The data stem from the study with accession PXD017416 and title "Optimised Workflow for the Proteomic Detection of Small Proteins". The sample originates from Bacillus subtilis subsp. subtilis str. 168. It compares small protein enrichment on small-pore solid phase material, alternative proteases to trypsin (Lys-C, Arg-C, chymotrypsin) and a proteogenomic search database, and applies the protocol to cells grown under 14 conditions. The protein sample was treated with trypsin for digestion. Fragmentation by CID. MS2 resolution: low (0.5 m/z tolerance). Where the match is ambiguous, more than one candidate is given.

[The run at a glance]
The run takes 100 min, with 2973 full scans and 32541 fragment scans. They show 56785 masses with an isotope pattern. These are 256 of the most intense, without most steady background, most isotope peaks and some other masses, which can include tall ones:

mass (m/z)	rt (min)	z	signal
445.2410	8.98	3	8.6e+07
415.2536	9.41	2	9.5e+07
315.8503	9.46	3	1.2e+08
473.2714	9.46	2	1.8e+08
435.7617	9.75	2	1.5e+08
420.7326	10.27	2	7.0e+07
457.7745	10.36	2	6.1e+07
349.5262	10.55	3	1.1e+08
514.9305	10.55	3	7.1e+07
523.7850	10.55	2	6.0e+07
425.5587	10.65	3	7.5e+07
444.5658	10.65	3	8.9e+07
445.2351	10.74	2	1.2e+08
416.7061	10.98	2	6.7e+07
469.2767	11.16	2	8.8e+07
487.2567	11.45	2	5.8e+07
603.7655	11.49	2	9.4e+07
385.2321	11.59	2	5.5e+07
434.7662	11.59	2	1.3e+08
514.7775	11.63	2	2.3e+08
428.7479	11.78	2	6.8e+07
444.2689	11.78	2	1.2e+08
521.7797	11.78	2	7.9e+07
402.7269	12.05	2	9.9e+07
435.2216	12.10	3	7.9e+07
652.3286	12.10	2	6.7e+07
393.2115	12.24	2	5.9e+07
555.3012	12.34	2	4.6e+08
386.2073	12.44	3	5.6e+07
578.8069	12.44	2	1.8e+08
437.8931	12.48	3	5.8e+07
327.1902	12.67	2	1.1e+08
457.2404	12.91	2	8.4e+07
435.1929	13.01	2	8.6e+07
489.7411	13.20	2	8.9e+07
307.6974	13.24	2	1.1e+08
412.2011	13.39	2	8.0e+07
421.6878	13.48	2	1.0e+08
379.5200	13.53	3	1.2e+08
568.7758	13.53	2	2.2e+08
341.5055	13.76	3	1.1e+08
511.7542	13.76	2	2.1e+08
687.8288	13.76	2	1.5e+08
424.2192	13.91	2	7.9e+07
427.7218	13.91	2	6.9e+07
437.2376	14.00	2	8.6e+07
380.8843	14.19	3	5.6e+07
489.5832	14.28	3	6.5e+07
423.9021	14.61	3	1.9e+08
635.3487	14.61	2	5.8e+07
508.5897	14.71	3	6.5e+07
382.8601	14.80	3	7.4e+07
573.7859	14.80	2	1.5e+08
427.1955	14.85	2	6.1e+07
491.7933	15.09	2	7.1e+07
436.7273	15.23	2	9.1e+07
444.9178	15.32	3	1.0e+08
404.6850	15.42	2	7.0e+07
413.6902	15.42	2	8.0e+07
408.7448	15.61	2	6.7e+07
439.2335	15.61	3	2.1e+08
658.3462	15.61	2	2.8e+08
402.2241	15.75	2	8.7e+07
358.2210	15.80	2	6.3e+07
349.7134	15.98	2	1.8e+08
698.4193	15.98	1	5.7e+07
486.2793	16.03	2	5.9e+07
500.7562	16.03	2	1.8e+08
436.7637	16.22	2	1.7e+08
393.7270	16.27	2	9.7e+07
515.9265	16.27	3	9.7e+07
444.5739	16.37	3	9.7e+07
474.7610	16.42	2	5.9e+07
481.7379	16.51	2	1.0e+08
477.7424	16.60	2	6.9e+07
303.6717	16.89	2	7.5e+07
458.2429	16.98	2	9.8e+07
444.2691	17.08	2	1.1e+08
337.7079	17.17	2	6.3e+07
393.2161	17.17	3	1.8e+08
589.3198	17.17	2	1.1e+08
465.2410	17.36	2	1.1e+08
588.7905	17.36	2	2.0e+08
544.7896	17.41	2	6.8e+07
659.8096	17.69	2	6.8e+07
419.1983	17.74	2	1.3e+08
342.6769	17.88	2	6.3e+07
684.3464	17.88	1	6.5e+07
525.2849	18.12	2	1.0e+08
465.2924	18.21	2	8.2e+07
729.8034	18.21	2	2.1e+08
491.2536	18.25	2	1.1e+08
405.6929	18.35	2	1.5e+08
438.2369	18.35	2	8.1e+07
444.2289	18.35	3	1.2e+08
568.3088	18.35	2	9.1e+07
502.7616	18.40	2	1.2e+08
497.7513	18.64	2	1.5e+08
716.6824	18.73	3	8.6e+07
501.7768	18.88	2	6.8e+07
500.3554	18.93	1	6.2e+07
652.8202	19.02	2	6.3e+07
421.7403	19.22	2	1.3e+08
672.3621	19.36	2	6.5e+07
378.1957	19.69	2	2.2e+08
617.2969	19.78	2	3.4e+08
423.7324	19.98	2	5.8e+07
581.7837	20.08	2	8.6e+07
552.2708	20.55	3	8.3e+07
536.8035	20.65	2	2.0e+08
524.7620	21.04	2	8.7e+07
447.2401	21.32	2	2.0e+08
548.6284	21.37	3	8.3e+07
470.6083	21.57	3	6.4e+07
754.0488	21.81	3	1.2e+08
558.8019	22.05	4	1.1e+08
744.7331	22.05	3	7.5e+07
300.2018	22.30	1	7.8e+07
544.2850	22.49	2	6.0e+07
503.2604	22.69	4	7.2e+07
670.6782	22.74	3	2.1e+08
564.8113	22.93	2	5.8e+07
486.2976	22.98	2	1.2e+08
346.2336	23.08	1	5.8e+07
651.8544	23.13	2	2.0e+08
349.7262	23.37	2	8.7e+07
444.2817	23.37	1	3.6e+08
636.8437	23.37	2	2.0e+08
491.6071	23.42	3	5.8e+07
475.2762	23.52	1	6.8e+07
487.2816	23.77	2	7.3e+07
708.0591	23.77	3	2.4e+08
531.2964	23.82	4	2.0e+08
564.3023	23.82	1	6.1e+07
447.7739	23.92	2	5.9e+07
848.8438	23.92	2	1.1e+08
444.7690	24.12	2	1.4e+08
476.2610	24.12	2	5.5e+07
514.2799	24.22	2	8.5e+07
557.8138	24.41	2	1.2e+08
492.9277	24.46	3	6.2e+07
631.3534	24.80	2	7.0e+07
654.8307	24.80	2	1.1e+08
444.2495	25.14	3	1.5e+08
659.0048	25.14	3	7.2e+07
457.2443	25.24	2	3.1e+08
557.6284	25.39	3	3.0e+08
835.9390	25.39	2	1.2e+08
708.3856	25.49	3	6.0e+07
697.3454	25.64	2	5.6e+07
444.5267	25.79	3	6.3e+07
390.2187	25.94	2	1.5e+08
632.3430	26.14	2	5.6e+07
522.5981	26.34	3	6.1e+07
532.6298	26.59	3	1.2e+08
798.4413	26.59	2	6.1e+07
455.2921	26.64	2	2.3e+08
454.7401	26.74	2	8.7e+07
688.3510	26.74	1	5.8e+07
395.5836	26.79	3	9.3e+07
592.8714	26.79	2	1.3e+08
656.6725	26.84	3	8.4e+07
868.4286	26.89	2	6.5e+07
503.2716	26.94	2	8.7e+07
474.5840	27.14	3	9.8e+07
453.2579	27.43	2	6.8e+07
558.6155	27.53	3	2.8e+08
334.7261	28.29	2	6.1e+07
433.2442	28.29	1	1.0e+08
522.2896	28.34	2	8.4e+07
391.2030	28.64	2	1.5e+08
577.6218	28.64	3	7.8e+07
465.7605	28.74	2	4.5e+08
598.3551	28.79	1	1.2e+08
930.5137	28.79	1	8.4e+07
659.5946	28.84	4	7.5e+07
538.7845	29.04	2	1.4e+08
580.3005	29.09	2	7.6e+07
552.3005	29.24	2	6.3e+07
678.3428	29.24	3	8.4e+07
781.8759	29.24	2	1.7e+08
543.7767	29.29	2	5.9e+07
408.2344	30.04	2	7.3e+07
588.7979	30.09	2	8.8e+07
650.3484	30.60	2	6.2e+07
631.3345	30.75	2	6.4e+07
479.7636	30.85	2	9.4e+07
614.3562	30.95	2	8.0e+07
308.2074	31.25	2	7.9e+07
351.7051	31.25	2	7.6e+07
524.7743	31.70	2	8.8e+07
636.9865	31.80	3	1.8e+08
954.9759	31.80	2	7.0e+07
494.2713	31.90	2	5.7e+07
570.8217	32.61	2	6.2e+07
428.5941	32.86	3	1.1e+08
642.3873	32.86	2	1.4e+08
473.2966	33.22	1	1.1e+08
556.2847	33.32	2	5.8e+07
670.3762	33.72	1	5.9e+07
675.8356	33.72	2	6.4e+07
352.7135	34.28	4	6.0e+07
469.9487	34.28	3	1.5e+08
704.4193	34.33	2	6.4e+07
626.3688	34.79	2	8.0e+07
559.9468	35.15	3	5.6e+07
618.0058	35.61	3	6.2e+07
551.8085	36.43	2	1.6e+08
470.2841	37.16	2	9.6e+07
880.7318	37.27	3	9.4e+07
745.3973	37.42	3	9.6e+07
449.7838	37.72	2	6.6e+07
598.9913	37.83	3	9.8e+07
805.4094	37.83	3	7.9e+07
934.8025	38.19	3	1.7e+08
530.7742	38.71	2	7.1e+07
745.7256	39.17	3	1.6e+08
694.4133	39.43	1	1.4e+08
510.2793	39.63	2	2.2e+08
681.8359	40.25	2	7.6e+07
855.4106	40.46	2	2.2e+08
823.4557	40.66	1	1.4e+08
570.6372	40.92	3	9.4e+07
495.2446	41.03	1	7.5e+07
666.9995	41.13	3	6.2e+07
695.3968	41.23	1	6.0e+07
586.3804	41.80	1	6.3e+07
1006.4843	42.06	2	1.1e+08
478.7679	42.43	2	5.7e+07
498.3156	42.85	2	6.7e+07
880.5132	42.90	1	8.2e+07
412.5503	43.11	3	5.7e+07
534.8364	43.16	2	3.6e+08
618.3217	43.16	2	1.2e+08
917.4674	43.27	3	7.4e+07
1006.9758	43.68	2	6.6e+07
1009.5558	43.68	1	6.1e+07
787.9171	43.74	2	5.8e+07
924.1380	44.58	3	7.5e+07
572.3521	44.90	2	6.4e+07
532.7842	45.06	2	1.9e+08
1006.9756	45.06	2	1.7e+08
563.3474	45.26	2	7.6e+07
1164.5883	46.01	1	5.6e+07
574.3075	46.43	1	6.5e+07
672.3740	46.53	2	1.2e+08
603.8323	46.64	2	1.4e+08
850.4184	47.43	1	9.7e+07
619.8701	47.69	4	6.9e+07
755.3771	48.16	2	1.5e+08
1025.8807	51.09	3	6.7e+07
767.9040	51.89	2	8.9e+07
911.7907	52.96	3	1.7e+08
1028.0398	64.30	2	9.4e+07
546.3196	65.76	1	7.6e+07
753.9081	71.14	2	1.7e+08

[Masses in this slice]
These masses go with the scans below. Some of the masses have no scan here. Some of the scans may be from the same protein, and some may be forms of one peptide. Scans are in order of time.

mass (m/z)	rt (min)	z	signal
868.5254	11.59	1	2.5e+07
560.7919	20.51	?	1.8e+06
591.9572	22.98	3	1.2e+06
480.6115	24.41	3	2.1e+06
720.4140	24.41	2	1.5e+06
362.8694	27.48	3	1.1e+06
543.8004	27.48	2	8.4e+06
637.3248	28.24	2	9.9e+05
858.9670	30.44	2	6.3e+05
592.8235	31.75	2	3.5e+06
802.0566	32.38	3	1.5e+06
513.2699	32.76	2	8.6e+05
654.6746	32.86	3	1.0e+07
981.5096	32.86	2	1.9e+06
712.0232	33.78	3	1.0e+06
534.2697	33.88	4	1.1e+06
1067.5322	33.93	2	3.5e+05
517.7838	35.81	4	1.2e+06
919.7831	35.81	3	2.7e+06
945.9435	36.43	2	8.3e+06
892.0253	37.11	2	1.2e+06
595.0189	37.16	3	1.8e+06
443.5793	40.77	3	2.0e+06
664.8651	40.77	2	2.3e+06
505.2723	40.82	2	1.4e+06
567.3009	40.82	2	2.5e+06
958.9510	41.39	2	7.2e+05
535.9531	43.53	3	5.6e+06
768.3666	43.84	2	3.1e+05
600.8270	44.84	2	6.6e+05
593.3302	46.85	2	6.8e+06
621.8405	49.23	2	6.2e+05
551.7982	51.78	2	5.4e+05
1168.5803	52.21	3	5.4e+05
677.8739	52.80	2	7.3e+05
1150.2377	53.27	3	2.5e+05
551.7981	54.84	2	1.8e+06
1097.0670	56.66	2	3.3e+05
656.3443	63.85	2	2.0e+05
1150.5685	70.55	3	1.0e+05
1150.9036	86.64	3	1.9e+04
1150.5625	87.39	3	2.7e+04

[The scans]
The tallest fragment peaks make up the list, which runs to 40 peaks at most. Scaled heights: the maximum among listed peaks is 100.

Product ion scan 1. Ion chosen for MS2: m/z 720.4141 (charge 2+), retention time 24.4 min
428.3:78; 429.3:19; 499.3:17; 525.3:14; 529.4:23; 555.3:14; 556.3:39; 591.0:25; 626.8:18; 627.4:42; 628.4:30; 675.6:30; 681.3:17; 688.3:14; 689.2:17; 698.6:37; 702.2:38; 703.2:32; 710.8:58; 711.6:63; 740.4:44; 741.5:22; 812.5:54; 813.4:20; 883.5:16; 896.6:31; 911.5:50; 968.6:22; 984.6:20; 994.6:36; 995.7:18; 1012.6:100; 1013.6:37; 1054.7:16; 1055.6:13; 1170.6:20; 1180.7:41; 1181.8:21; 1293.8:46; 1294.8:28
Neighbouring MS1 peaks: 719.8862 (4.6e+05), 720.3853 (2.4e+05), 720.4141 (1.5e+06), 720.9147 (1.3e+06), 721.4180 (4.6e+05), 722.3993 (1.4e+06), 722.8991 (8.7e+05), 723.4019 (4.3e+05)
Rank 1: IRGENIEVTPALK - 99%
Protein: Ribosome hibernation promotion factor (yvyD, P28368)
Peak assignments: b9 at 1012.6, y4 at 428.3, precursor-H2O++ at 711.6, b7 at 812.5, b8 at 911.5, b12 at 1293.8, b11 at 1180.7, b9 13C at 1013.6, b9-H2O at 994.6, y6 at 628.4, b12 13C at 1294.8, b11++ at 591.0, y5 at 529.4, b11 13C at 1181.8, b7 13C at 813.4, y11 at 1170.6, y9 at 984.6, y4 13C at 429.3, b9-H2O 13C at 995.7

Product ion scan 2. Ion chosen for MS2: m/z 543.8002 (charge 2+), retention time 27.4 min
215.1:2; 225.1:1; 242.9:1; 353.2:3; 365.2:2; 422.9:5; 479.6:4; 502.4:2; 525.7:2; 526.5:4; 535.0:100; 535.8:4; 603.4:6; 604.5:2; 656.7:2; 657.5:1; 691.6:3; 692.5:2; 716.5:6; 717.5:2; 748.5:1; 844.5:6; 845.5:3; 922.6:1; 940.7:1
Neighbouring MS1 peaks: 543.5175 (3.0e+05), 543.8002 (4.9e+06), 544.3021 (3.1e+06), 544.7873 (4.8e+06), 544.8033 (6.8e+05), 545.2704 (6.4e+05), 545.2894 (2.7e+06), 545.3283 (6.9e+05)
Rank 1: ELGALTHFAK - 99%
Protein: Sporulation initiation phosphotransferase F (spo0F, P06628)
Peak assignments: precursor-H2O++ at 535.0, y8 at 844.5, y6 at 716.5, y5 at 603.4, y8++ at 422.9, y9++ at 479.6, b4-H2O at 353.2, y8 13C at 845.5, y4 at 502.4, y6 13C at 717.5, y5 13C at 604.5

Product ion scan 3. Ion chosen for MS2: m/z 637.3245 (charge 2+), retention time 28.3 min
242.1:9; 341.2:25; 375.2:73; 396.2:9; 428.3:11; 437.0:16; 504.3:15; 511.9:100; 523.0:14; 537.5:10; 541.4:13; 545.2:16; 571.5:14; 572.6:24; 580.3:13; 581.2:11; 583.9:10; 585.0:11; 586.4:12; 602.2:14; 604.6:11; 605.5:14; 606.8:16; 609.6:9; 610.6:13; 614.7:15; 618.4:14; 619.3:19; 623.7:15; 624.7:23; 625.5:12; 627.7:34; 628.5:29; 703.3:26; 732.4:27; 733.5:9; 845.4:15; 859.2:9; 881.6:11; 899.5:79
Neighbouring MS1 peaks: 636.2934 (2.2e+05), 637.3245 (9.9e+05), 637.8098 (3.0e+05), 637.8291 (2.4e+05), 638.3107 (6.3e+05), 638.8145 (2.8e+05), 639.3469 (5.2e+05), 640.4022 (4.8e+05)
Rank 1: AEEQIASGIPMK - 90%
Protein: NADPH-dependent reductase BacG (bacG, P39644)
Peak assignments: b9 at 899.5, y3 at 375.2, y7 at 703.3, y5 at 545.2, y10++ at 537.5

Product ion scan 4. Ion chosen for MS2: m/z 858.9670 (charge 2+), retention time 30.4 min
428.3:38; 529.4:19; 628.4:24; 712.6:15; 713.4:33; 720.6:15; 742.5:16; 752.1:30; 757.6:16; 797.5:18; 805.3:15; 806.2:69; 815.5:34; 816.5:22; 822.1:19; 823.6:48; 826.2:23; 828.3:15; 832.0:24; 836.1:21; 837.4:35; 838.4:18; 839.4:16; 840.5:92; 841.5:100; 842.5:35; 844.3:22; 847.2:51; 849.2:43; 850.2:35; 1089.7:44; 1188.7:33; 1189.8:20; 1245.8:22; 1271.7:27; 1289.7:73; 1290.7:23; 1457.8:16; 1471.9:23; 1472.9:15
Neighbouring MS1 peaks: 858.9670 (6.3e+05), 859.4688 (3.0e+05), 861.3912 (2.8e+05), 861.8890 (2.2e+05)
Compared with scan 1, the neutral mass is about 277.11 Da heavier. The peaks in common include that scan's y4 and y6. Shifted by that mass: that scan's b7 to 1089.7 (b9 here), b8 to 1188.7 (b10 here), b9 to 1289.7 (b11 here), b11 to 1457.8 (b13 here).
Rank 1: YNIRGENIEVTPALK - 99%
Protein: Ribosome hibernation promotion factor (yvyD, P28368)
Peak assignments: b11 at 1289.7, b7 at 847.2, b9 at 1089.7, y4 at 428.3, b10 at 1188.7, b11-H2O at 1271.7, y6 at 628.4, b11 13C at 1290.7, b10 13C at 1189.8, y5 or b4-H2O at 529.4, b13 at 1457.8, y7 at 757.6, y13++ or b13-H2O++ at 720.6

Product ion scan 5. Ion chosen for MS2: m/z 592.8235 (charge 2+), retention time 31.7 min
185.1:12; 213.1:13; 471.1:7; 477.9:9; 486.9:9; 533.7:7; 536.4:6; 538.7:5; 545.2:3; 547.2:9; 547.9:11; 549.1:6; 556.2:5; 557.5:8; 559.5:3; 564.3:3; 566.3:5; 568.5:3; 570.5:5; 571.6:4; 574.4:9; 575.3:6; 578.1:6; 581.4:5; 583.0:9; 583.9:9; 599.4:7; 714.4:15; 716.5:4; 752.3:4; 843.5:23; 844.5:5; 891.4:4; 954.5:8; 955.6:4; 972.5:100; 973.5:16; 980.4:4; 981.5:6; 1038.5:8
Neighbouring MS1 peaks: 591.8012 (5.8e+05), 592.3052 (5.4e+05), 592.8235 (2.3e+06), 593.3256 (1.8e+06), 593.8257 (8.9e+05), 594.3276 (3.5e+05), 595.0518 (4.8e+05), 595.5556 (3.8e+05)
Rank 1: LVEEDPELLK - 99%
Protein: N5-carboxyaminoimidazole ribonucleotide synthase (purK, P12045)
Peak assignments: y8 at 972.5, y7 at 843.5, y8 13C at 973.5, y6 at 714.4, b2 at 213.1, a2 at 185.1, y8-H2O++ at 477.9, y8++ at 486.9, y8-H2O at 954.5, b9 at 1038.5, y5 at 599.4, b4 at 471.1, y9++ at 536.4, y5-H2O at 581.4, y7 13C at 844.5, y8-H2O 13C at 955.6

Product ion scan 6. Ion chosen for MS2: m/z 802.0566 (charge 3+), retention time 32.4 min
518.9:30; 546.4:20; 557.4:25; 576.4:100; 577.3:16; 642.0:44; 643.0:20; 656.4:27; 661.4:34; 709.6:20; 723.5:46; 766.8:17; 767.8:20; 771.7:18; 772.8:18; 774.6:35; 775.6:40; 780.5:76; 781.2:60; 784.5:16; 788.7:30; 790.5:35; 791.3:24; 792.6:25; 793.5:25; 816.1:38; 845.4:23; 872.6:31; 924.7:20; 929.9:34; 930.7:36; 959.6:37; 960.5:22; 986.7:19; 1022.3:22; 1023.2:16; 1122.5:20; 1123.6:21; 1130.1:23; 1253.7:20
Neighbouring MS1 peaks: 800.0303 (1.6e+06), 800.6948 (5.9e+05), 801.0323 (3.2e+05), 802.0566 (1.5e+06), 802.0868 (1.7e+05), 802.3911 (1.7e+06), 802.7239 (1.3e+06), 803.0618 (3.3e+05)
Rank 1: ALRSEVHNEDMYNAIDLATNK - 99%
Protein: Ribosome hibernation promotion factor (yvyD, P28368)
Peak assignments: b10++ at 576.4, b13++ at 780.5, b12++ at 723.5, b11++ at 642.0, b14++ at 816.1, y9 at 959.6, y7 at 774.6, b16++ at 929.9, y6 at 661.4, b15++ at 872.6, b9++ at 518.9, b6 at 656.4, b5 at 557.4, y9 13C at 960.5, b18++ at 1022.3, y5 at 546.4, y11 at 1253.7, y16++ at 924.7, b17++ at 986.7

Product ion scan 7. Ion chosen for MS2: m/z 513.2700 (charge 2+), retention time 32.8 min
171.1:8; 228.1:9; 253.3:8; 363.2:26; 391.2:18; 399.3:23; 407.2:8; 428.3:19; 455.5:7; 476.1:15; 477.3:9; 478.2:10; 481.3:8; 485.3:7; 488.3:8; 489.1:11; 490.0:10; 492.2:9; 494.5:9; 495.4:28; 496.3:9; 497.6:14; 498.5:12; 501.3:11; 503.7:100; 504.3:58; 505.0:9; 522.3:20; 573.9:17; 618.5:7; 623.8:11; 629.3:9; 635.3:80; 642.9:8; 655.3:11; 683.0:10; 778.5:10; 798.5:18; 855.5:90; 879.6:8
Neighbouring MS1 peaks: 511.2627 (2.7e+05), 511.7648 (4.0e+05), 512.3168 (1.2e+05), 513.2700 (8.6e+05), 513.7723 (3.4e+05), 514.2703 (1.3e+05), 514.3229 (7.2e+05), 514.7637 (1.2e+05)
Rank 1: GLGYIDIM(+15.99)K - 99%
Protein: High-affinity zinc uptake system protein ZnuA (znuA, O34966)
Peak assignments: y7 at 855.5, y5 at 635.3, a4 at 363.2, y4 at 522.3, y7++ at 428.3, b4 at 391.2, y6 at 798.5, b3 at 228.1, y3 at 407.2, b2 at 171.1, b8 at 879.6, y5-NH3 at 618.5

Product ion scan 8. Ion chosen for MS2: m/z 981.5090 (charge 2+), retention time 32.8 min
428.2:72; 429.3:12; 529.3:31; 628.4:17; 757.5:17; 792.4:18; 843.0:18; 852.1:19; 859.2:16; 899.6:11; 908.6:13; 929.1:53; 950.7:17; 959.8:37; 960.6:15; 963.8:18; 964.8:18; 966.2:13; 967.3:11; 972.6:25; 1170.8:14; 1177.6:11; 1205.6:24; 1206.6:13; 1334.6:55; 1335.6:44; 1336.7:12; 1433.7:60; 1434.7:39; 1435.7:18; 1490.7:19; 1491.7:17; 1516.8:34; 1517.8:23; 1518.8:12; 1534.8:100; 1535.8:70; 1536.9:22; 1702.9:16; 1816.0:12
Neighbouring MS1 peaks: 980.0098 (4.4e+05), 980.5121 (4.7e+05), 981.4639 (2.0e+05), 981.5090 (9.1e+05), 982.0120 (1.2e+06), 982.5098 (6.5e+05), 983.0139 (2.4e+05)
Relative to scan 4, this peptide measures about 245.08 Da heavier. Shared peaks include that scan's y4, y6 and y7. Moved by the same mass: that scan's b9 to 1334.6 (b11 here), b10 to 1433.7 (b12 here), b11 to 1534.8 (b13 here), b13 to 1702.9 (b15 here).
Rank 1: MNYNIRGENIEVTPALK - 99%
Protein: Ribosome hibernation promotion factor (yvyD, P28368)
Peak assignments: b13 at 1534.8, y4 at 428.2, b13 13C at 1535.8, b12 at 1433.7, b11 at 1334.6, b11 13C at 1335.6, b12 13C at 1434.7, b13-H2O at 1516.8, y5 at 529.3, precursor-H2O++ at 972.6, b10 at 1205.6, b15++ at 852.1, b6 at 792.4, y7 at 757.5, y6 at 628.4, y15++ at 859.2, b15 at 1702.9, y11 at 1170.8, b16++ at 908.6, b10 13C at 1206.6, b16 at 1816.0, y4 13C at 429.3, a10 at 1177.6

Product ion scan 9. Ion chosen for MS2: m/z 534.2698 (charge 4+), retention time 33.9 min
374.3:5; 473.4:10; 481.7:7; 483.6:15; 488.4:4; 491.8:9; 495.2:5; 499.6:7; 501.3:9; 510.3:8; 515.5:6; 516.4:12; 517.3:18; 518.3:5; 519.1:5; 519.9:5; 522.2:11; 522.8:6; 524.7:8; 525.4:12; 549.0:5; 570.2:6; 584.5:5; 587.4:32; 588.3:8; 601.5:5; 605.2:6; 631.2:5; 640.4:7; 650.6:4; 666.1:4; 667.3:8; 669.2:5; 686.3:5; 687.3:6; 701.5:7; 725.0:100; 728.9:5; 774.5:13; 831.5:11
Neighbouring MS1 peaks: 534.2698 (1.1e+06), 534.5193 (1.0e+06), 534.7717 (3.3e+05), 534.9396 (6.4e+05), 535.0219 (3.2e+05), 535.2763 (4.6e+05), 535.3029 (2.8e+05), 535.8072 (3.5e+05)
Rank 1: LERYFDHSVDADVNVNLK - 90%
Protein: Ribosome hibernation promotion factor (yvyD, P28368)
Peak assignments: b12++ at 725.0, y5 at 587.4, b12+++ at 483.6, b13++ at 774.5, b14++ at 831.5, y4 at 473.4, y5 13C at 588.3, b11++ at 667.3, y3 at 374.3, y6 at 686.3

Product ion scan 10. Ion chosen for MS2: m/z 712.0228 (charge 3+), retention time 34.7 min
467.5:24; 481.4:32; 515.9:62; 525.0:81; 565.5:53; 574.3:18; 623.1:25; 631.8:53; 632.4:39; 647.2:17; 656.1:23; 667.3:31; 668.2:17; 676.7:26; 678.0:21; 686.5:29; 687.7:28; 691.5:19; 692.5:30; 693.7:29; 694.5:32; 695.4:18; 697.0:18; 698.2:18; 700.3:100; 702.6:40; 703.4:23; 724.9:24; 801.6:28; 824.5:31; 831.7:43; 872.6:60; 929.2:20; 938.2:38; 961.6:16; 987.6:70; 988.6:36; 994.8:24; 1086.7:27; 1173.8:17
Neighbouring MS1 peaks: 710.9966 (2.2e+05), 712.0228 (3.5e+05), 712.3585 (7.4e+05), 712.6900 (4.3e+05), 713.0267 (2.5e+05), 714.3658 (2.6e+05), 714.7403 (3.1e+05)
The same neutral mass as scan 9, in a different charge state. Recurring here: scan 9's b11++, b12++, b14++ and y6.
Rank 1: LERYFDHSVDADVNVNLK - 99%
Protein: Ribosome hibernation promotion factor (yvyD, P28368)
Peak assignments: b8++ or y14+++ at 525.0, y9 at 987.6, y8 at 872.6, b9-H2O++ at 565.5, b10++ or y16+++ at 631.8, b14++ at 831.7, b16++ at 938.2, y9 13C at 988.6, b7++ at 481.4, b11++ at 667.3, b6 at 824.5, y6 at 686.5, y7 at 801.6, y10 at 1086.7, b10-H2O++ at 623.1, b12++ at 724.9, b17++ at 994.8, y12++ at 656.1, b16-H2O++ at 929.2, b5-H2O at 691.5, b9++ at 574.3, y11 at 1173.8, b7 at 961.6

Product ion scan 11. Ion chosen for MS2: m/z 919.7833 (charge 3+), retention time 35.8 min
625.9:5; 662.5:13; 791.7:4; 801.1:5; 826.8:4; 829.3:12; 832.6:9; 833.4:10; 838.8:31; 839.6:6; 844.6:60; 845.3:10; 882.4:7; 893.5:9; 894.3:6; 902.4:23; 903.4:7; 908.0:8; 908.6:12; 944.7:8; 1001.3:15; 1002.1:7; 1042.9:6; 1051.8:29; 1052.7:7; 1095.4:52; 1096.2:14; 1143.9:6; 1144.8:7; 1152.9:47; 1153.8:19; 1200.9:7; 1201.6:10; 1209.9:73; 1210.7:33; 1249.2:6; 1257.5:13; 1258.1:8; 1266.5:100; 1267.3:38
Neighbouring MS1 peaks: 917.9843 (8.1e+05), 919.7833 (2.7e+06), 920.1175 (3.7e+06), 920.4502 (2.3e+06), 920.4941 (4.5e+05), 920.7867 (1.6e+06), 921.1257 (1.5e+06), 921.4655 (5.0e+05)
Rank 1: LILNDSTNTESGYVSNQTRTDLMGK - 90%
Protein: Membrane protein NfeD1b (nfeD1, P54465)
Peak assignments: y23++ at 1266.5, y22++ at 1209.9, y23+++ at 844.6, y20++ at 1095.4, y21++ at 1152.9, y19++ at 1051.8, y18++ at 1001.3, y15++ at 829.3, y16++ at 893.5, y11++ at 625.9

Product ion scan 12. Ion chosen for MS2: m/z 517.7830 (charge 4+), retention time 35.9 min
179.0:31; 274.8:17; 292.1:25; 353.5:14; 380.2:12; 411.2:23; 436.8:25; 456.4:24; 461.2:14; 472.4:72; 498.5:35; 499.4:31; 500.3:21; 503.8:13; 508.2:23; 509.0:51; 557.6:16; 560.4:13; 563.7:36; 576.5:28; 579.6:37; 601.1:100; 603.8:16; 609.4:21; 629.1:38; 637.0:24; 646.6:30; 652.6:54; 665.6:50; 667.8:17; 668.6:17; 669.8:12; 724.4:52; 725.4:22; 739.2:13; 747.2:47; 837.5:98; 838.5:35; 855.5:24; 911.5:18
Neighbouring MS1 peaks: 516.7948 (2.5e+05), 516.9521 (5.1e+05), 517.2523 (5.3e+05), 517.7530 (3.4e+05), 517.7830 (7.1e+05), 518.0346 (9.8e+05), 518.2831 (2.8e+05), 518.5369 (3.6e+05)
Rank 1: IEHPVYGDLTAAIQVGTRK - 99%
Protein: Transcription repressor NadR (nadR, P39667)
Peak assignments: y9++ at 472.4, y18+++ at 652.6, y13++ at 665.6, y14++ at 747.2, y11++ at 579.6, b10++ or y16+++ at 563.7, y14+++ at 498.5, b5 at 576.5, y8++ at 436.8, y12++ at 637.0, b8++ at 456.4, y8-NH3 at 855.5, y17+++ at 609.4, b8 at 911.5, y4 at 461.2, b9-H2O++ at 503.8, b6 at 739.2, y5 at 560.4, b3 at 380.2

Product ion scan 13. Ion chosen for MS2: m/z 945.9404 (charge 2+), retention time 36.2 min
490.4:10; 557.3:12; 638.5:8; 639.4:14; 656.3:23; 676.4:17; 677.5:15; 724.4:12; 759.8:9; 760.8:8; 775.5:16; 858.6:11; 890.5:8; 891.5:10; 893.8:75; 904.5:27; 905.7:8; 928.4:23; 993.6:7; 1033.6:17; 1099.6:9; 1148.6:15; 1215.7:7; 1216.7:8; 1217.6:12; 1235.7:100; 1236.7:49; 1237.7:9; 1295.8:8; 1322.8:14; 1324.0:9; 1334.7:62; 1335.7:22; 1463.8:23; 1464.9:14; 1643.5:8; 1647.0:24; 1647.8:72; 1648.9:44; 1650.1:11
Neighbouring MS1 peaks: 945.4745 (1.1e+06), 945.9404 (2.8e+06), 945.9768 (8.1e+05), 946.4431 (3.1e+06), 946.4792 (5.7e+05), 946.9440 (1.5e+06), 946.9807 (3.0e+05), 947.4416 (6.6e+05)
Rank 1: AENLEVSDEEVDAELTK - 99%
Protein: Trigger factor (tig, P80698)
Peak assignments: y11 at 1235.7, y12 at 1334.7, y11 13C at 1236.7, y8 at 904.5, y13 at 1463.8, b6 at 656.3, y12 13C at 1335.7, y9 at 1033.6, y6 at 676.4, y7 at 775.5, y10 at 1148.6, y13 13C at 1464.9, b6-NH3 at 639.4, b5 at 557.3, y11-H2O at 1217.6, b8 at 858.6, y4 at 490.4, b10-NH3 at 1099.6, b6-H2O at 638.5, b11 at 1215.7

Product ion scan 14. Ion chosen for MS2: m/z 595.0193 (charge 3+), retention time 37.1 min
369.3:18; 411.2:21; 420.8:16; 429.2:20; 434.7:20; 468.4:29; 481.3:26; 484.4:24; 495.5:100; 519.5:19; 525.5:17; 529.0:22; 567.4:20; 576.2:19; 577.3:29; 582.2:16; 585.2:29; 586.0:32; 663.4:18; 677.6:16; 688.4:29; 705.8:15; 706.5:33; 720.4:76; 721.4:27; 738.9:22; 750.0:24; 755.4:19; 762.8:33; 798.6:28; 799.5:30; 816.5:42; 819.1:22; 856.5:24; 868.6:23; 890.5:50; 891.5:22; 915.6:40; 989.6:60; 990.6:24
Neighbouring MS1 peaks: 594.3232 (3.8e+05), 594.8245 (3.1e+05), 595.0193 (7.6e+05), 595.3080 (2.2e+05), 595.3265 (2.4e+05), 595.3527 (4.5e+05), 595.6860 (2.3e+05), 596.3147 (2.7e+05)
Rank 1: ANVSRQVIVQDISLLK - 99%
Protein: Transcription repressor NadR (nadR, P39667)
Peak assignments: y7 at 816.5, y8 at 915.6, b14++ at 762.8, y14++ or y7-NH3 at 799.5, y6 at 688.4, y7-H2O at 798.6, y13++ at 750.0, b9++ at 484.4, y15++ at 856.5, b8 at 868.6, b15++ at 819.1, b8++ at 434.7, b7 at 755.4

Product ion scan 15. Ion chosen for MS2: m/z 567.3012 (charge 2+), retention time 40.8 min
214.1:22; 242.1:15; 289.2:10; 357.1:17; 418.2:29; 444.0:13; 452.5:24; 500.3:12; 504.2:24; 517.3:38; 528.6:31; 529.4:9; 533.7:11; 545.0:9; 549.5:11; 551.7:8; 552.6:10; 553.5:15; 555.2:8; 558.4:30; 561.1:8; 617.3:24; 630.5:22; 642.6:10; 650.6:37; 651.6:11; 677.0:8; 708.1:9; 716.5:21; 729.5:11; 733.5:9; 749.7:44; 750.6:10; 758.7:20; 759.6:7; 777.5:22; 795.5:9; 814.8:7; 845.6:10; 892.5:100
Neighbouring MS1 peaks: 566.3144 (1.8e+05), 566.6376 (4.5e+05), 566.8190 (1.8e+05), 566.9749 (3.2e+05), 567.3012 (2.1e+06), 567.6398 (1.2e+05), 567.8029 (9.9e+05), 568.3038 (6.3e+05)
Rank 1: (+57.02)-AIDFLVENR - 70%
Protein: Trigger factor (tig, P80698), if the peptide is right
Peak assignments: y7 at 892.5, y4 at 517.3, precursor-H2O++ at 558.4, y3 at 418.2, b4 at 504.2, b5 at 617.3, a2 at 214.1, y5 at 630.5, y6 at 777.5, b6 at 716.5, b3 at 357.1, b2 at 242.1, y4-NH3 at 500.3, y2 at 289.2, b7 at 845.6

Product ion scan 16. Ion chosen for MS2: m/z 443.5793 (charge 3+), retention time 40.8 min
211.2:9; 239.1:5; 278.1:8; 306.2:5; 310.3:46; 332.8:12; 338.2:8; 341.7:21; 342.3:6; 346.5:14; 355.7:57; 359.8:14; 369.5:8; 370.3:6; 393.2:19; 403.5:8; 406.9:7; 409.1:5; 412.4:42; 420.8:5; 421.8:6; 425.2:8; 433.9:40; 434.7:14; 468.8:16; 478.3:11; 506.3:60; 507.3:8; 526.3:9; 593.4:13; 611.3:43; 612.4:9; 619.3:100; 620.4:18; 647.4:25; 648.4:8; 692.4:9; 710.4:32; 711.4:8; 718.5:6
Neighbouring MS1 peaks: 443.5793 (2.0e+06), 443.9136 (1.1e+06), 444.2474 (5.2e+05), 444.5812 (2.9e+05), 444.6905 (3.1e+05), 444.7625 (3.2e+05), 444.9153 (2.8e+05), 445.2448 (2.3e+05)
Rank 1: ERPDLVLLDMK - 99%
Protein: Sporulation initiation phosphotransferase F (spo0F, P06628)
Peak assignments: y5 at 619.3, y4 at 506.3, b6++ at 355.7, y5++ at 310.3, b5 at 611.3, b7++ at 412.4, b6 at 710.4, y3 at 393.2, y5 13C at 620.4, b8++ at 468.8, y6++ at 359.8, b5-H2O at 593.4, b6-H2O at 692.4, b9++ at 526.3, b5 13C at 612.4, b6 13C at 711.4, y2 at 278.1, y4 13C at 507.3, y6 at 718.5, b5++ at 306.2

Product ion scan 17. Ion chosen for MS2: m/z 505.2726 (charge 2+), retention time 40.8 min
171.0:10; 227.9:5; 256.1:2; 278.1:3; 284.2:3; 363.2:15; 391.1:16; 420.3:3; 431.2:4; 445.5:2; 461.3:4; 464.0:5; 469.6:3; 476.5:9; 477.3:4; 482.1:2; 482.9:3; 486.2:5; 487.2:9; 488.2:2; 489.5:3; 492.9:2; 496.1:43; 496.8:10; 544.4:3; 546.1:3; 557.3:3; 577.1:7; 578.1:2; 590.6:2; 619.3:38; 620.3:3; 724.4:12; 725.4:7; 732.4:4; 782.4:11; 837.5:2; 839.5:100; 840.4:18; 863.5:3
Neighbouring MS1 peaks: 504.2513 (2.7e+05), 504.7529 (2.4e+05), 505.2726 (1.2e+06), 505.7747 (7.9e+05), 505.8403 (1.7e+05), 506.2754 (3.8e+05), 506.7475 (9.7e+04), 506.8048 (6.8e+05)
Relative to scan 7, this peptide measures about 15.99 Da lighter. The peaks in common include scan 7's b2 and b3. Moved by the same mass, divided by the ion's charge: scan 7's b8 to 863.5, y5 to 619.3, y6 to 782.4, y7 to 839.5, y7++ to 420.3.
Rank 1: GLGYIDIMK - 99%
Protein: High-affinity zinc uptake system protein ZnuA (znuA, O34966)
Peak assignments: y7 at 839.5, precursor-H2O++ at 496.1, y5 at 619.3, y7 13C at 840.4, b4 or y3 at 391.1, a4 at 363.2, y6 at 782.4, b2 at 171.0, b3 at 227.9, b5-H2O at 486.2, b7 at 732.4, b8 at 863.5, y5 13C at 620.3, y2 at 278.1, y7++ at 420.3

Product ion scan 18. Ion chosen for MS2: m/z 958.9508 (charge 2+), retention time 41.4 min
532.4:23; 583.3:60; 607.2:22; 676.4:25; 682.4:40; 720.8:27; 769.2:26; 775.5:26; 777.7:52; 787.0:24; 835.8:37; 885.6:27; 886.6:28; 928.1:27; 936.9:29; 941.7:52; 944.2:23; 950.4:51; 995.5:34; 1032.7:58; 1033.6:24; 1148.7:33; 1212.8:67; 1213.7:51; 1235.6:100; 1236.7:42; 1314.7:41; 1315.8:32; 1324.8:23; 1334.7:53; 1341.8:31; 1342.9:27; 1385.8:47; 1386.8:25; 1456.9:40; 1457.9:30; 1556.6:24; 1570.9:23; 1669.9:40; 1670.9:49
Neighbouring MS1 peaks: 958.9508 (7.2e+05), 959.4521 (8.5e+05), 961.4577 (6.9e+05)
Relative to scan 13, the neutral mass is about 26.02 Da heavier. The peaks in common include that scan's y6, y7, y9, y10, y11 and y12. Shifted by that mass: that scan's b5 to 583.3, b6 to 682.4.
Rank 1: (+26.02)-AENLEVSDEEVDAELTK - 85%
Protein: Trigger factor (tig, P80698)
Peak assignments: y11 at 1235.6, b5 at 583.3, y12 at 1334.7, precursor-H2O++ at 950.4, b15 13C at 1670.9, y11 13C at 1236.7, b15 at 1669.9, b6 at 682.4, b9-H2O at 995.5, y10 at 1148.7, y8-H2O at 886.6, y7 at 775.5, y6 at 676.4, y9 at 1033.6, b14 at 1556.6

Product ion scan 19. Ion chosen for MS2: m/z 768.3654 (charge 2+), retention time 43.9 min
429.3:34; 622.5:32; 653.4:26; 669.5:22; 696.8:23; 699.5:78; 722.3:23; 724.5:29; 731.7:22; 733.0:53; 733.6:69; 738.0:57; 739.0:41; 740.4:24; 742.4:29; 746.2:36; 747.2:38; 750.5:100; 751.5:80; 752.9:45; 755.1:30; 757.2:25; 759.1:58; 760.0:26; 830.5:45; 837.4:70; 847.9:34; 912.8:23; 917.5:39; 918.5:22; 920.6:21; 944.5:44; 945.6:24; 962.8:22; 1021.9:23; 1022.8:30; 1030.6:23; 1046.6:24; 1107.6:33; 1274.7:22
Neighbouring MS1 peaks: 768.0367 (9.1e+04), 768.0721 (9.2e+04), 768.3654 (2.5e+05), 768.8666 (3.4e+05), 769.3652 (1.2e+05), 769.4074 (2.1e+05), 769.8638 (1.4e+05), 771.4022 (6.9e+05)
Rank 1: (+26.02)-MAEAYNMPVENIK - 30%
Protein: Trigger factor (tig, P80698), if the peptide is right
Peak assignments: y6 at 699.5, b7 at 837.4, precursor-H2O++ at 759.1, y7 at 830.5, y8 at 944.5, b4 at 429.3, y9 at 1107.6, y8 13C at 945.6

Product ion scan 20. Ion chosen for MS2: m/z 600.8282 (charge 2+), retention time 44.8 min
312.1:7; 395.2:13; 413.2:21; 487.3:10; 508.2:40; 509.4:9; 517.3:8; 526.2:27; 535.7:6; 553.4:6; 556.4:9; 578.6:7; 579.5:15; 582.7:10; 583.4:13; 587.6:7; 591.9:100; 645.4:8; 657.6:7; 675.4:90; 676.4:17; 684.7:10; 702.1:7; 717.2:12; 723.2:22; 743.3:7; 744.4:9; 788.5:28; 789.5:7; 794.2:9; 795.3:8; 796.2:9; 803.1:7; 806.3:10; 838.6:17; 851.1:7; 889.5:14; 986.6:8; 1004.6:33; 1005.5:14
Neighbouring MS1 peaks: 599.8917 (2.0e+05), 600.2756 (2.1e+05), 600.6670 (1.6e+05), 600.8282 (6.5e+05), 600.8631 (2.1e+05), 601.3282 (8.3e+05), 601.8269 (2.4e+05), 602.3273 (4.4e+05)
Rank 1: (+26.02)-VADTLASEIGAK - 40%
Protein: High-affinity zinc uptake system protein ZnuA (znuA, O34966), if the peptide is right
Peak assignments: precursor-H2O++ at 591.9, y7 at 675.4, b5-H2O at 508.2, y10 at 1004.6, y8 at 788.5, b5 at 526.2, b4 at 413.2, y7 13C at 676.4, y10 13C at 1005.5, y9 at 889.5, b4-H2O at 395.2, b5-H2O 13C at 509.4, y5 at 517.3, b3 at 312.1, y8 13C at 789.5

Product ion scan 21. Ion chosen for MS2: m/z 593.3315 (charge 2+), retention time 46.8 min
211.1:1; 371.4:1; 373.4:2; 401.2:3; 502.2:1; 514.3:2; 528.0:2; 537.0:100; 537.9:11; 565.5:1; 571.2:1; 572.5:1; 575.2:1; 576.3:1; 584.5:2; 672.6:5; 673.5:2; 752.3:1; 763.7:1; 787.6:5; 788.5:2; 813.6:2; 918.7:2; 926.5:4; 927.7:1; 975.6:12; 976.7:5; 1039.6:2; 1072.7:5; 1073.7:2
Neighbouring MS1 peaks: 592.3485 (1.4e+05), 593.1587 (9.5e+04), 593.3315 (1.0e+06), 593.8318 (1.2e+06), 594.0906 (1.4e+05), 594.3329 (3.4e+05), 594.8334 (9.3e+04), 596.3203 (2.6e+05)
Rank 1: IPGMDGIEILK - 99%
Protein: Sporulation initiation phosphotransferase F (spo0F, P06628)
Peak assignments: y10++ at 537.0, y9 at 975.6, y7 at 787.6, y9 13C at 976.7, y6 at 672.6, y10 at 1072.7, b9 at 926.5, b5 at 514.3, precursor-H2O++ at 584.5, y6 13C at 673.5, y7 13C at 788.5, b10 at 1039.6, y10 13C at 1073.7, y3 at 373.4, b9 13C at 927.7

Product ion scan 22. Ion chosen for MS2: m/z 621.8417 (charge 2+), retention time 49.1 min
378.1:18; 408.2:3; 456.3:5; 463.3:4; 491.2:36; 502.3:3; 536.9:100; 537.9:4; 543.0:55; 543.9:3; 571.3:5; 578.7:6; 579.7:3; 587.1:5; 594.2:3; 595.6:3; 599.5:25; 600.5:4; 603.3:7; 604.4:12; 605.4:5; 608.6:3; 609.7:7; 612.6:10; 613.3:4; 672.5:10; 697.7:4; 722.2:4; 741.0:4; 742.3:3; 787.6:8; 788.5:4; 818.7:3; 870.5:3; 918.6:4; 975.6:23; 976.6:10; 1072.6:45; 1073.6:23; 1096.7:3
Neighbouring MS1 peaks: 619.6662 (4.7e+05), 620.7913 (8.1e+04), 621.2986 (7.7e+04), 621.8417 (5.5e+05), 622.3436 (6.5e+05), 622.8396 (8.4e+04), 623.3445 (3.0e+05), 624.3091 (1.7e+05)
Relative to scan 21, the neutral mass is about 57.02 Da heavier. Recurring here: scan 21's y6, y7, y9, y10 and y10++. Moved by the same mass: scan 21's b5 to 571.3, b10 to 1096.7.
Rank 1: (+57.02)-IPGMDGIEILK - 90%
Protein: Sporulation initiation phosphotransferase F (spo0F, P06628)
Peak assignments: y10++ at 536.9, y10 at 1072.6, y9 at 975.6, y10 13C at 1073.6, y9 13C at 976.6, precursor-H2O++ at 612.6, y6 at 672.5, y7 at 787.6, b4 at 456.3, b5 at 571.3, y7 13C at 788.5, y8 at 918.6, y4 at 502.3, b8 at 870.5, b10 at 1096.7

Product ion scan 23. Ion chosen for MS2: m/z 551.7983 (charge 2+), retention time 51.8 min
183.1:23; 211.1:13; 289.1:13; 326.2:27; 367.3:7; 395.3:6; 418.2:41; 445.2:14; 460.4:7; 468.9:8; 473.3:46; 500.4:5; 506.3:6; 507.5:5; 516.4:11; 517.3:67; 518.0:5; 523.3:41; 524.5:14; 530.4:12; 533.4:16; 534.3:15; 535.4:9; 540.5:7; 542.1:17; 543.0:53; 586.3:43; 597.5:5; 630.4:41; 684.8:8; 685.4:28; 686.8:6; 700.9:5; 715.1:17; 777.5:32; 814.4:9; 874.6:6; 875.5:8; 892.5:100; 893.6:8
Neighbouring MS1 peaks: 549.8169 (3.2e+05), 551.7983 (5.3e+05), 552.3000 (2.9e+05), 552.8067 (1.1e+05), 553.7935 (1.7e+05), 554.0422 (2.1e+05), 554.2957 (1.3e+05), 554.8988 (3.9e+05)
Rank 1: (+26.02)-AIDFLVENR - 85%
Protein: Trigger factor (tig, P80698)
Peak assignments: y7 at 892.5, y4 at 517.3, precursor-H2O++ at 543.0, b4 at 473.3, b5 at 586.3, y3 at 418.2, y5 at 630.4, y6 at 777.5, b6 at 685.4, b3 at 326.2, a2 at 183.1, a4 at 445.2, y2 at 289.1, b2 at 211.1, b7 at 814.4, y7-NH3 at 875.5, y7 13C at 893.6, y7-H2O at 874.6, y4-NH3 at 500.4

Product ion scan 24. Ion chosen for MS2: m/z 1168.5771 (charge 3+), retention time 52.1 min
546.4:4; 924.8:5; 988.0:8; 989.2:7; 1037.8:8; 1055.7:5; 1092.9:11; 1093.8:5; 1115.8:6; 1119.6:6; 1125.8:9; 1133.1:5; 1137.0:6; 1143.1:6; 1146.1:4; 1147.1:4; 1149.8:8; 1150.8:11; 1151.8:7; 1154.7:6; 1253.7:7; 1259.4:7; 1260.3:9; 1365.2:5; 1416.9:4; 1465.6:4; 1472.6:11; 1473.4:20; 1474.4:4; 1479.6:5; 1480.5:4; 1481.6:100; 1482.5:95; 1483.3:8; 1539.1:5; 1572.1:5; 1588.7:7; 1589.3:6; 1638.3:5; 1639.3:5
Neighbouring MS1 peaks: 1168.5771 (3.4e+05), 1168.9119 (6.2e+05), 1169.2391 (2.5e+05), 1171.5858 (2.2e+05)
Against scan 6, this peptide measures about 1099.56 Da heavier. Recurring here: scan 6's y5, y11 and y16++. Moved by the same mass, divided by the ion's charge: that scan's b10++ to 1125.8 (b20++ here), b18++ to 1572.1 (b28++ here).
Rank 1: VEVTIPMTDLALRSEVHN(+0.98)EDMYNAIDLATNK - 55%; else VEVTIPMTDLALRSEVHNEDMYNAIDLATNK with an M+1 precursor - 20%; else VEVTIPMTDLALRSEVHNEDMYN(+0.98)AIDLATNK - 10%
The 1 Da shift has two readings: isotope or deamidation.
Protein: Ribosome hibernation promotion factor (yvyD, P28368)
Peak assignments (best match): y26++ at 1481.6, y29+++ at 1092.9, y26-H2O++ at 1472.6, b20++ at 1125.8, y28++ at 1588.7, y11 at 1253.7, b28++ at 1572.1, y29++ at 1638.3, y16++ at 924.8, y5 at 546.4

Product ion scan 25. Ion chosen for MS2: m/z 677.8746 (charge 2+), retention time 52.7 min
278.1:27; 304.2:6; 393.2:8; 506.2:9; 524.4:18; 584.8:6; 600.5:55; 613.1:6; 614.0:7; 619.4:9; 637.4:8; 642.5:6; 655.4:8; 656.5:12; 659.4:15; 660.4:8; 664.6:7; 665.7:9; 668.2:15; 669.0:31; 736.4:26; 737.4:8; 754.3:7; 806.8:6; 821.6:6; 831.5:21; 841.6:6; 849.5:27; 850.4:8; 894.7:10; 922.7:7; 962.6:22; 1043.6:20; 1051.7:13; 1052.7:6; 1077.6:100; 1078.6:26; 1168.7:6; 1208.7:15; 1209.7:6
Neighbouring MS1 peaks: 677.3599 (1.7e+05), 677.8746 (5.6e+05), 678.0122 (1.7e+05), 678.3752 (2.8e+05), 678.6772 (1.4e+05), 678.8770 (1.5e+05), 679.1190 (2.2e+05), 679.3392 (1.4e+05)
Relative to scan 16, this peptide measures about 26.02 Da heavier. Shared peaks include scan 16's y2, y3 and y5. Shifted by that mass: that scan's b5 to 637.4, b6 to 736.4.
Rank 1: (+26.02)-ERPDLVLLDMK - 75%
Protein: Sporulation initiation phosphotransferase F (spo0F, P06628), if the peptide is right
Peak assignments: b9 at 1077.6, y10++ at 600.5, precursor-H2O++ at 669.0, b7 at 849.5, y2 at 278.1, b9 13C at 1078.6, b6 at 736.4, b8 at 962.6, y7 or b7-H2O at 831.5, y9 at 1043.6, b4 at 524.4, b10 at 1208.7, y4 or b4-H2O at 506.2, y5 at 619.4, b7 13C at 850.4, b5 at 637.4, b6 13C at 737.4, y3 at 393.2, a7 at 821.6, b10 13C at 1209.7

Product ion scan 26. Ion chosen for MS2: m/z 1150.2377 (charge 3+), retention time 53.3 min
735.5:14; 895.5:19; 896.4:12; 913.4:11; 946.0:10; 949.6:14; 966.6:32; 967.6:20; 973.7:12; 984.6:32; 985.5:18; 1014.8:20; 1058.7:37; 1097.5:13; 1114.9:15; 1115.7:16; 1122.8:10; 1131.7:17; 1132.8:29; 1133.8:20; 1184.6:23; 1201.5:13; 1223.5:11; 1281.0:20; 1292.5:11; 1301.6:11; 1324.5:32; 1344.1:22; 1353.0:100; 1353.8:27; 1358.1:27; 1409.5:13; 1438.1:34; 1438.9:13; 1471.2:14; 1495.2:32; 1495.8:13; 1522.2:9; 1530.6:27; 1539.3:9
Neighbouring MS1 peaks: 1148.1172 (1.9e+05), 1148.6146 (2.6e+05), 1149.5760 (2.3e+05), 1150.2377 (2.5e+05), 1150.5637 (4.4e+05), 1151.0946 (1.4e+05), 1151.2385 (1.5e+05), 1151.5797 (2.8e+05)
Rank 1: YLLANGLGSDTDIAVQDDIEEEESLDIVRQK - 90%
Protein: Ribosome hibernation promotion factor (yvyD, P28368)
Peak assignments: y24++ at 1353.0, y18++ at 1058.7, y26++ at 1438.1, y23++ at 1324.5, y27++ at 1495.2, y28++ at 1530.6, y19++ at 1114.9, y25++ at 1409.5, y16++ at 973.7, y21++ at 1223.5

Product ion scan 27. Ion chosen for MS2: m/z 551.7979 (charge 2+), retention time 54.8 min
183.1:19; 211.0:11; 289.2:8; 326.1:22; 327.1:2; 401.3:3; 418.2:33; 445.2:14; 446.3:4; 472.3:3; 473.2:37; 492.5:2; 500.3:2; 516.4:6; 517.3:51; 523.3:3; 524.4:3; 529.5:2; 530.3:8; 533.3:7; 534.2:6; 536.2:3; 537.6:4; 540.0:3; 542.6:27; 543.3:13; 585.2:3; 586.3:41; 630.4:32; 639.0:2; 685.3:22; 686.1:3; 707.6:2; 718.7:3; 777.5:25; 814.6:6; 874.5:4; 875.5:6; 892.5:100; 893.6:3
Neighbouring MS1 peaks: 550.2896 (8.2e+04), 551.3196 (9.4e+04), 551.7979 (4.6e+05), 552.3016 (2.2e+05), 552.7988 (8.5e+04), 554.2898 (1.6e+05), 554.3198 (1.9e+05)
The same precursor as scan 23, but 3 min later. Recurring here: that scan's b5, b6, y2, y3, y4, y5, y6 and y7.
Rank 1: (+26.02)-AIDFLVENR - 90%
Protein: Trigger factor (tig, P80698)
Peak assignments: y7 at 892.5, y4 at 517.3, b5 at 586.3, b4 at 473.2, y3 at 418.2, y5 at 630.4, precursor-H2O++ at 542.6, y6 at 777.5, b6 at 685.3, b3 at 326.1, a2 at 183.1, a4 at 445.2, b2 at 211.0, y2 at 289.2, y7-NH3 at 875.5, y7-H2O at 874.5, y3-NH3 at 401.3, b6 13C at 686.1, y7 13C at 893.6, y4-NH3 at 500.3

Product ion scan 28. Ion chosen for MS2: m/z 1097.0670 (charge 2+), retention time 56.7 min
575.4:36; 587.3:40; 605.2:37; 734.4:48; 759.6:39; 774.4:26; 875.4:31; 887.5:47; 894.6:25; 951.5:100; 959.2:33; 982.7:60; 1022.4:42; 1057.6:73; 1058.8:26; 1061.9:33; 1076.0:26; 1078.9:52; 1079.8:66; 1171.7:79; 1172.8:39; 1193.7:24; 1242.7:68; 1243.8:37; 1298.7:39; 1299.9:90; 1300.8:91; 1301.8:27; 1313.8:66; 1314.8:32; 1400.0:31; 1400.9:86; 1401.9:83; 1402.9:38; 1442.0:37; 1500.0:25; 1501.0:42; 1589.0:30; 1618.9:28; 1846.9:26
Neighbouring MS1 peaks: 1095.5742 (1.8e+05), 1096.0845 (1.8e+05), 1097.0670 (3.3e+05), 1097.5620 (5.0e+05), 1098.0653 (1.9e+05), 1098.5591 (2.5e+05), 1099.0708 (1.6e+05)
Rank 1: (+26.02)-EGYQTFQAANGLQALDIVTK - 80%
Protein: Sporulation initiation phosphotransferase F (spo0F, P06628), if the peptide is right
Peak assignments: b8 at 951.5, y11 at 1171.7, y10 at 1057.6, y12 at 1242.7, y13 at 1313.8, b6-H2O at 734.4, y8 at 887.5, b9 at 1022.4, b5-H2O at 587.3, y11 13C at 1172.8, y7 at 759.6, b5 at 605.2, y12 13C at 1243.8, y14 at 1442.0, y5 at 575.4, y13 13C at 1314.8, y15 at 1589.0, b15 at 1618.9, b17 at 1846.9, y10 13C at 1058.8, b11 at 1193.7

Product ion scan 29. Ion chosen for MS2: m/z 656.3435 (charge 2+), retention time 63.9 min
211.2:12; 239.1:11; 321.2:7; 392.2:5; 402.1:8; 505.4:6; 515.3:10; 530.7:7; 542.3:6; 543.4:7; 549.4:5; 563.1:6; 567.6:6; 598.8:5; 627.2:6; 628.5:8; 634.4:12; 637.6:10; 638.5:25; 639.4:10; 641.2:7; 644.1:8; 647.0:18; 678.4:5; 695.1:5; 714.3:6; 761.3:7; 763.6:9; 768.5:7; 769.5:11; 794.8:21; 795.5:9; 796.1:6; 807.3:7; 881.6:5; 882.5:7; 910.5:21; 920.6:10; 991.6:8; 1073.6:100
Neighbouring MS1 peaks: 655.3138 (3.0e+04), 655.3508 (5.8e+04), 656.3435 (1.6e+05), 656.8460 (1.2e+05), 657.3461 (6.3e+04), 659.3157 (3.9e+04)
Rank 1: (+26.02)-VIYFEEIASSK - 85%
Protein: High-affinity zinc uptake system protein ZnuA (znuA, O34966)
Peak assignments: y9 at 1073.6, y8 at 910.5, a2 at 211.2, y6 at 634.4, b2 at 239.1, b7 at 920.6, y7 at 763.6, b8 at 991.6, b3 at 402.1, y3 at 321.2, b6 at 807.3, y5 at 505.4, b4 at 549.4, y4 at 392.2, b5 at 678.4

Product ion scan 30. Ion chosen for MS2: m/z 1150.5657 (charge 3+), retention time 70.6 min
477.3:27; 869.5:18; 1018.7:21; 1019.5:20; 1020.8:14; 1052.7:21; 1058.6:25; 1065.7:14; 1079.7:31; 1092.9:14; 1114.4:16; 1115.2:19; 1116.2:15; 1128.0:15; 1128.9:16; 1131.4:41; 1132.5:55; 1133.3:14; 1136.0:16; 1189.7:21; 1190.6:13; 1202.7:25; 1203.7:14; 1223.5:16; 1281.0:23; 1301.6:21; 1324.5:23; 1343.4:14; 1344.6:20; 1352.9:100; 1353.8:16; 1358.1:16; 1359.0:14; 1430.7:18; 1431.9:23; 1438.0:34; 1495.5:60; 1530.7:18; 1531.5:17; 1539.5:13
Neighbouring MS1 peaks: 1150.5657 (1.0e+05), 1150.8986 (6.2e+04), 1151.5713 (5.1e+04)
Rank 1: YLLAN(+0.98)GLGSDTDIAVQDDIEEEESLDIVRQK - 40%; else YLLANGLGSDTDIAVQDDIEEEESLDIVRQ(+0.98)K - 20%; else YLLANGLGSDTDIAVQ(+0.98)DDIEEEESLDIVRQK - 15%
The doubt is over which residue is modified.
Protein: Ribosome hibernation promotion factor (yvyD, P28368), if the peptide is right
Peak assignments (best match): y24++ at 1352.9, y27++ at 1495.5, y26++ at 1438.0, y18++ or y29+++ at 1058.6, y22++ or b24-H2O++ at 1281.0, y23++ at 1324.5, y19++ at 1115.2, y28++ at 1530.7, y21++ at 1223.5, y28+++ at 1020.8

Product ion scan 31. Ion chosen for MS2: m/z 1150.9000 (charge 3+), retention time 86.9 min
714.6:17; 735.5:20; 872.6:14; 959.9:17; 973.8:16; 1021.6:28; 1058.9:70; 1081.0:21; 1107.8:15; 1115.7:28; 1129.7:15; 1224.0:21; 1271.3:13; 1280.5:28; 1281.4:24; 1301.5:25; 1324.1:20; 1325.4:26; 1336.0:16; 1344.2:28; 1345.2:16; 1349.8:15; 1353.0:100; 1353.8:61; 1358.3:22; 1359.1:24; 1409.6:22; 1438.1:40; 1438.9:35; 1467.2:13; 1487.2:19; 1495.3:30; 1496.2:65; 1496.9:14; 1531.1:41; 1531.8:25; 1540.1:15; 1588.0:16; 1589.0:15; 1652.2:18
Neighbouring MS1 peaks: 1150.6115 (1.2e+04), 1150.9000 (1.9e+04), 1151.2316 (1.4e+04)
Rank 1: YLLANGLGSDTDIAVQDDIEEEESLDIVRQ(+0.98)K with an M+1 precursor - 60%; else YLLAN(+0.98)GLGSDTDIAVQDDIEEEESLDIVRQ(+0.98)K - 10%; else YLLAN(+0.98)GLGSDTDIAVQDDIEEEESLDIVRQK with an M+1 precursor - 10%
The 1 Da shift has two readings: isotope or deamidation.
Protein: Ribosome hibernation promotion factor (yvyD, P28368)
Peak assignments (best match): y24++ at 1353.0, y18++ or y29+++ at 1058.9, y28++ at 1531.1, y26++ at 1438.1, y27++ at 1495.3, y24-H2O++ at 1344.2, y19++ at 1115.7, y25++ at 1409.6, y21++ at 1224.0, b30++ at 1652.2, y16++ at 973.8, b29++ at 1588.0, y7 at 872.6

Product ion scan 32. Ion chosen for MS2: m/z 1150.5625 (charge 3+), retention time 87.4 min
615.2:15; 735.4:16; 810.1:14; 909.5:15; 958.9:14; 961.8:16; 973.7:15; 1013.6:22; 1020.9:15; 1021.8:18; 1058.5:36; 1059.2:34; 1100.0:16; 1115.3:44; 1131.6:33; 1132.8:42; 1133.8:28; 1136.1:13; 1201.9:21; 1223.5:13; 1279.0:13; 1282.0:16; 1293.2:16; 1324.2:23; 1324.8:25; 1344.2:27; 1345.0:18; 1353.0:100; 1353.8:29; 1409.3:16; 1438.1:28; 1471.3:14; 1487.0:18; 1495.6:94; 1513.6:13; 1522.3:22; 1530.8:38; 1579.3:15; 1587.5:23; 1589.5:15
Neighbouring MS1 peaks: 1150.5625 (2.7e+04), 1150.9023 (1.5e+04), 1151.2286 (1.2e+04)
Rank 1: YLLAN(+0.98)GLGSDTDIAVQDDIEEEESLDIVRQK - 35%; else YLLANGLGSDTDIAVQ(+0.98)DDIEEEESLDIVRQK - 15%; else YLLANGLGSDTDIAVQDDIEEEESLDIVRQ(+0.98)K - 5%
The doubt is over which residue is modified.
Protein: Ribosome hibernation promotion factor (yvyD, P28368), if the peptide is right
Peak assignments (best match): y24++ at 1353.0, y27++ at 1495.6, y19++ at 1115.3, y28++ at 1530.8, y18++ at 1058.5, y26++ at 1438.1, y23++ at 1324.2, y29++ at 1587.5, y25++ at 1409.3, y28+++ at 1020.9, y15++ at 909.5, y16++ at 973.7, b6-H2O at 615.2, y26+++ or y8 at 958.9, y21++ at 1223.5

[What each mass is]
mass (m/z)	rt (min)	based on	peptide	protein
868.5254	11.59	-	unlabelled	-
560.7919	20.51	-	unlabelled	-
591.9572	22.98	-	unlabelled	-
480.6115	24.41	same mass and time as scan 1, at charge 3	IRGENIEVTPALK	yvyD
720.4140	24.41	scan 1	IRGENIEVTPALK	yvyD
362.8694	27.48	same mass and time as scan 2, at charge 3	ELGALTHFAK	spo0F
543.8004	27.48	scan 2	ELGALTHFAK	spo0F
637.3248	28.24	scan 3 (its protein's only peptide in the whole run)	AEEQIASGIPMK	bacG (rests on one peptide)
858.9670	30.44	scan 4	YNIRGENIEVTPALK	yvyD
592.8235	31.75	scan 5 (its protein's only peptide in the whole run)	LVEEDPELLK	purK (rests on one peptide)
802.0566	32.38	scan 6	ALRSEVHNEDMYNAIDLATNK	yvyD
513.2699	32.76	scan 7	GLGYIDIM(+15.99)K	znuA
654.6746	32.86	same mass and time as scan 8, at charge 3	MNYNIRGENIEVTPALK	yvyD
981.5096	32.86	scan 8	MNYNIRGENIEVTPALK	yvyD
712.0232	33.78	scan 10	LERYFDHSVDADVNVNLK	yvyD
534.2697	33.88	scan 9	LERYFDHSVDADVNVNLK	yvyD
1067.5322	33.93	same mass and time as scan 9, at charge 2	LERYFDHSVDADVNVNLK	yvyD
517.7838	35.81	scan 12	IEHPVYGDLTAAIQVGTRK	nadR
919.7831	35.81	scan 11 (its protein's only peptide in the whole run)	LILNDSTNTESGYVSNQTRTDLMGK	nfeD1 (rests on one peptide)
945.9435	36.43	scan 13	AENLEVSDEEVDAELTK	tig
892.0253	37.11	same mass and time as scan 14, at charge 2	ANVSRQVIVQDISLLK	nadR
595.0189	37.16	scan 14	ANVSRQVIVQDISLLK	nadR
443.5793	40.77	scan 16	ERPDLVLLDMK	spo0F
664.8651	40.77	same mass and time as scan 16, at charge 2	ERPDLVLLDMK	spo0F
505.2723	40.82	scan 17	GLGYIDIMK	znuA
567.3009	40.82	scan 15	(+57.02)-AIDFLVENR (uncertain)	tig, if the peptide is right
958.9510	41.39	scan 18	(+26.02)-AENLEVSDEEVDAELTK	tig
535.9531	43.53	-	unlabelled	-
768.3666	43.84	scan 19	(+26.02)-MAEAYNMPVENIK (only a guess)	tig, if the peptide is right
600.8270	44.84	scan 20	(+26.02)-VADTLASEIGAK (only a guess)	znuA, if the peptide is right
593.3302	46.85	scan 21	IPGMDGIEILK	spo0F
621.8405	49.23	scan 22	(+57.02)-IPGMDGIEILK	spo0F
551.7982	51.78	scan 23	(+26.02)-AIDFLVENR	tig
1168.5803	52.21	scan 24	VEVTIPMTDLALRSEVHN(+0.98)EDMYNAIDLATNK (uncertain)	yvyD
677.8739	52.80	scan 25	(+26.02)-ERPDLVLLDMK (uncertain)	spo0F, if the peptide is right
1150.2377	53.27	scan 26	YLLANGLGSDTDIAVQDDIEEEESLDIVRQK	yvyD
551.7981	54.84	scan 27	(+26.02)-AIDFLVENR	tig
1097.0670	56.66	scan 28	(+26.02)-EGYQTFQAANGLQALDIVTK (uncertain)	spo0F, if the peptide is right
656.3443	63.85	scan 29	(+26.02)-VIYFEEIASSK	znuA
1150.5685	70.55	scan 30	YLLAN(+0.98)GLGSDTDIAVQDDIEEEESLDIVRQK (only a guess)	yvyD, if the peptide is right
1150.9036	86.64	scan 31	YLLANGLGSDTDIAVQDDIEEEESLDIVRQ(+0.98)K with an M+1 precursor (uncertain)	yvyD
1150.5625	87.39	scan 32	YLLAN(+0.98)GLGSDTDIAVQDDIEEEESLDIVRQK (only a guess)	yvyD, if the peptide is right

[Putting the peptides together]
- Scans 1, 4, 6, 8, 9, 10, 24, 26 and 31: 7 peptides of Ribosome hibernation promotion factor (yvyD, P28368). These scans cover residues 1-17, 27-44, 53-83 and 107-137 of its 189 residues. Scans 30 and 32 may belong here too.
- Scans 2, 16, 21 and 22: 3 peptides of Sporulation initiation phosphotransferase F (spo0F, P06628). These scans cover residues 46-67 and 95-104 of its 124 residues. Scans 25 and 28 may belong here too.
- Scans 7, 17 and 29: 2 peptides of High-affinity zinc uptake system protein ZnuA (znuA, O34966). These scans cover residues 257-267 and 297-305 of its 319 residues. Scan 20 may belong here too.
- Scans 12 and 14: 2 peptides of Transcription repressor NadR (nadR, P39667). These scans cover residues 36-51 and 109-127 of its 180 residues.
- Scans 13, 18, 23 and 27: 2 peptides of Trigger factor (tig, P80698). These scans cover residues 369-385 and 416-424 of its 424 residues. Scans 15 and 19 may belong here too.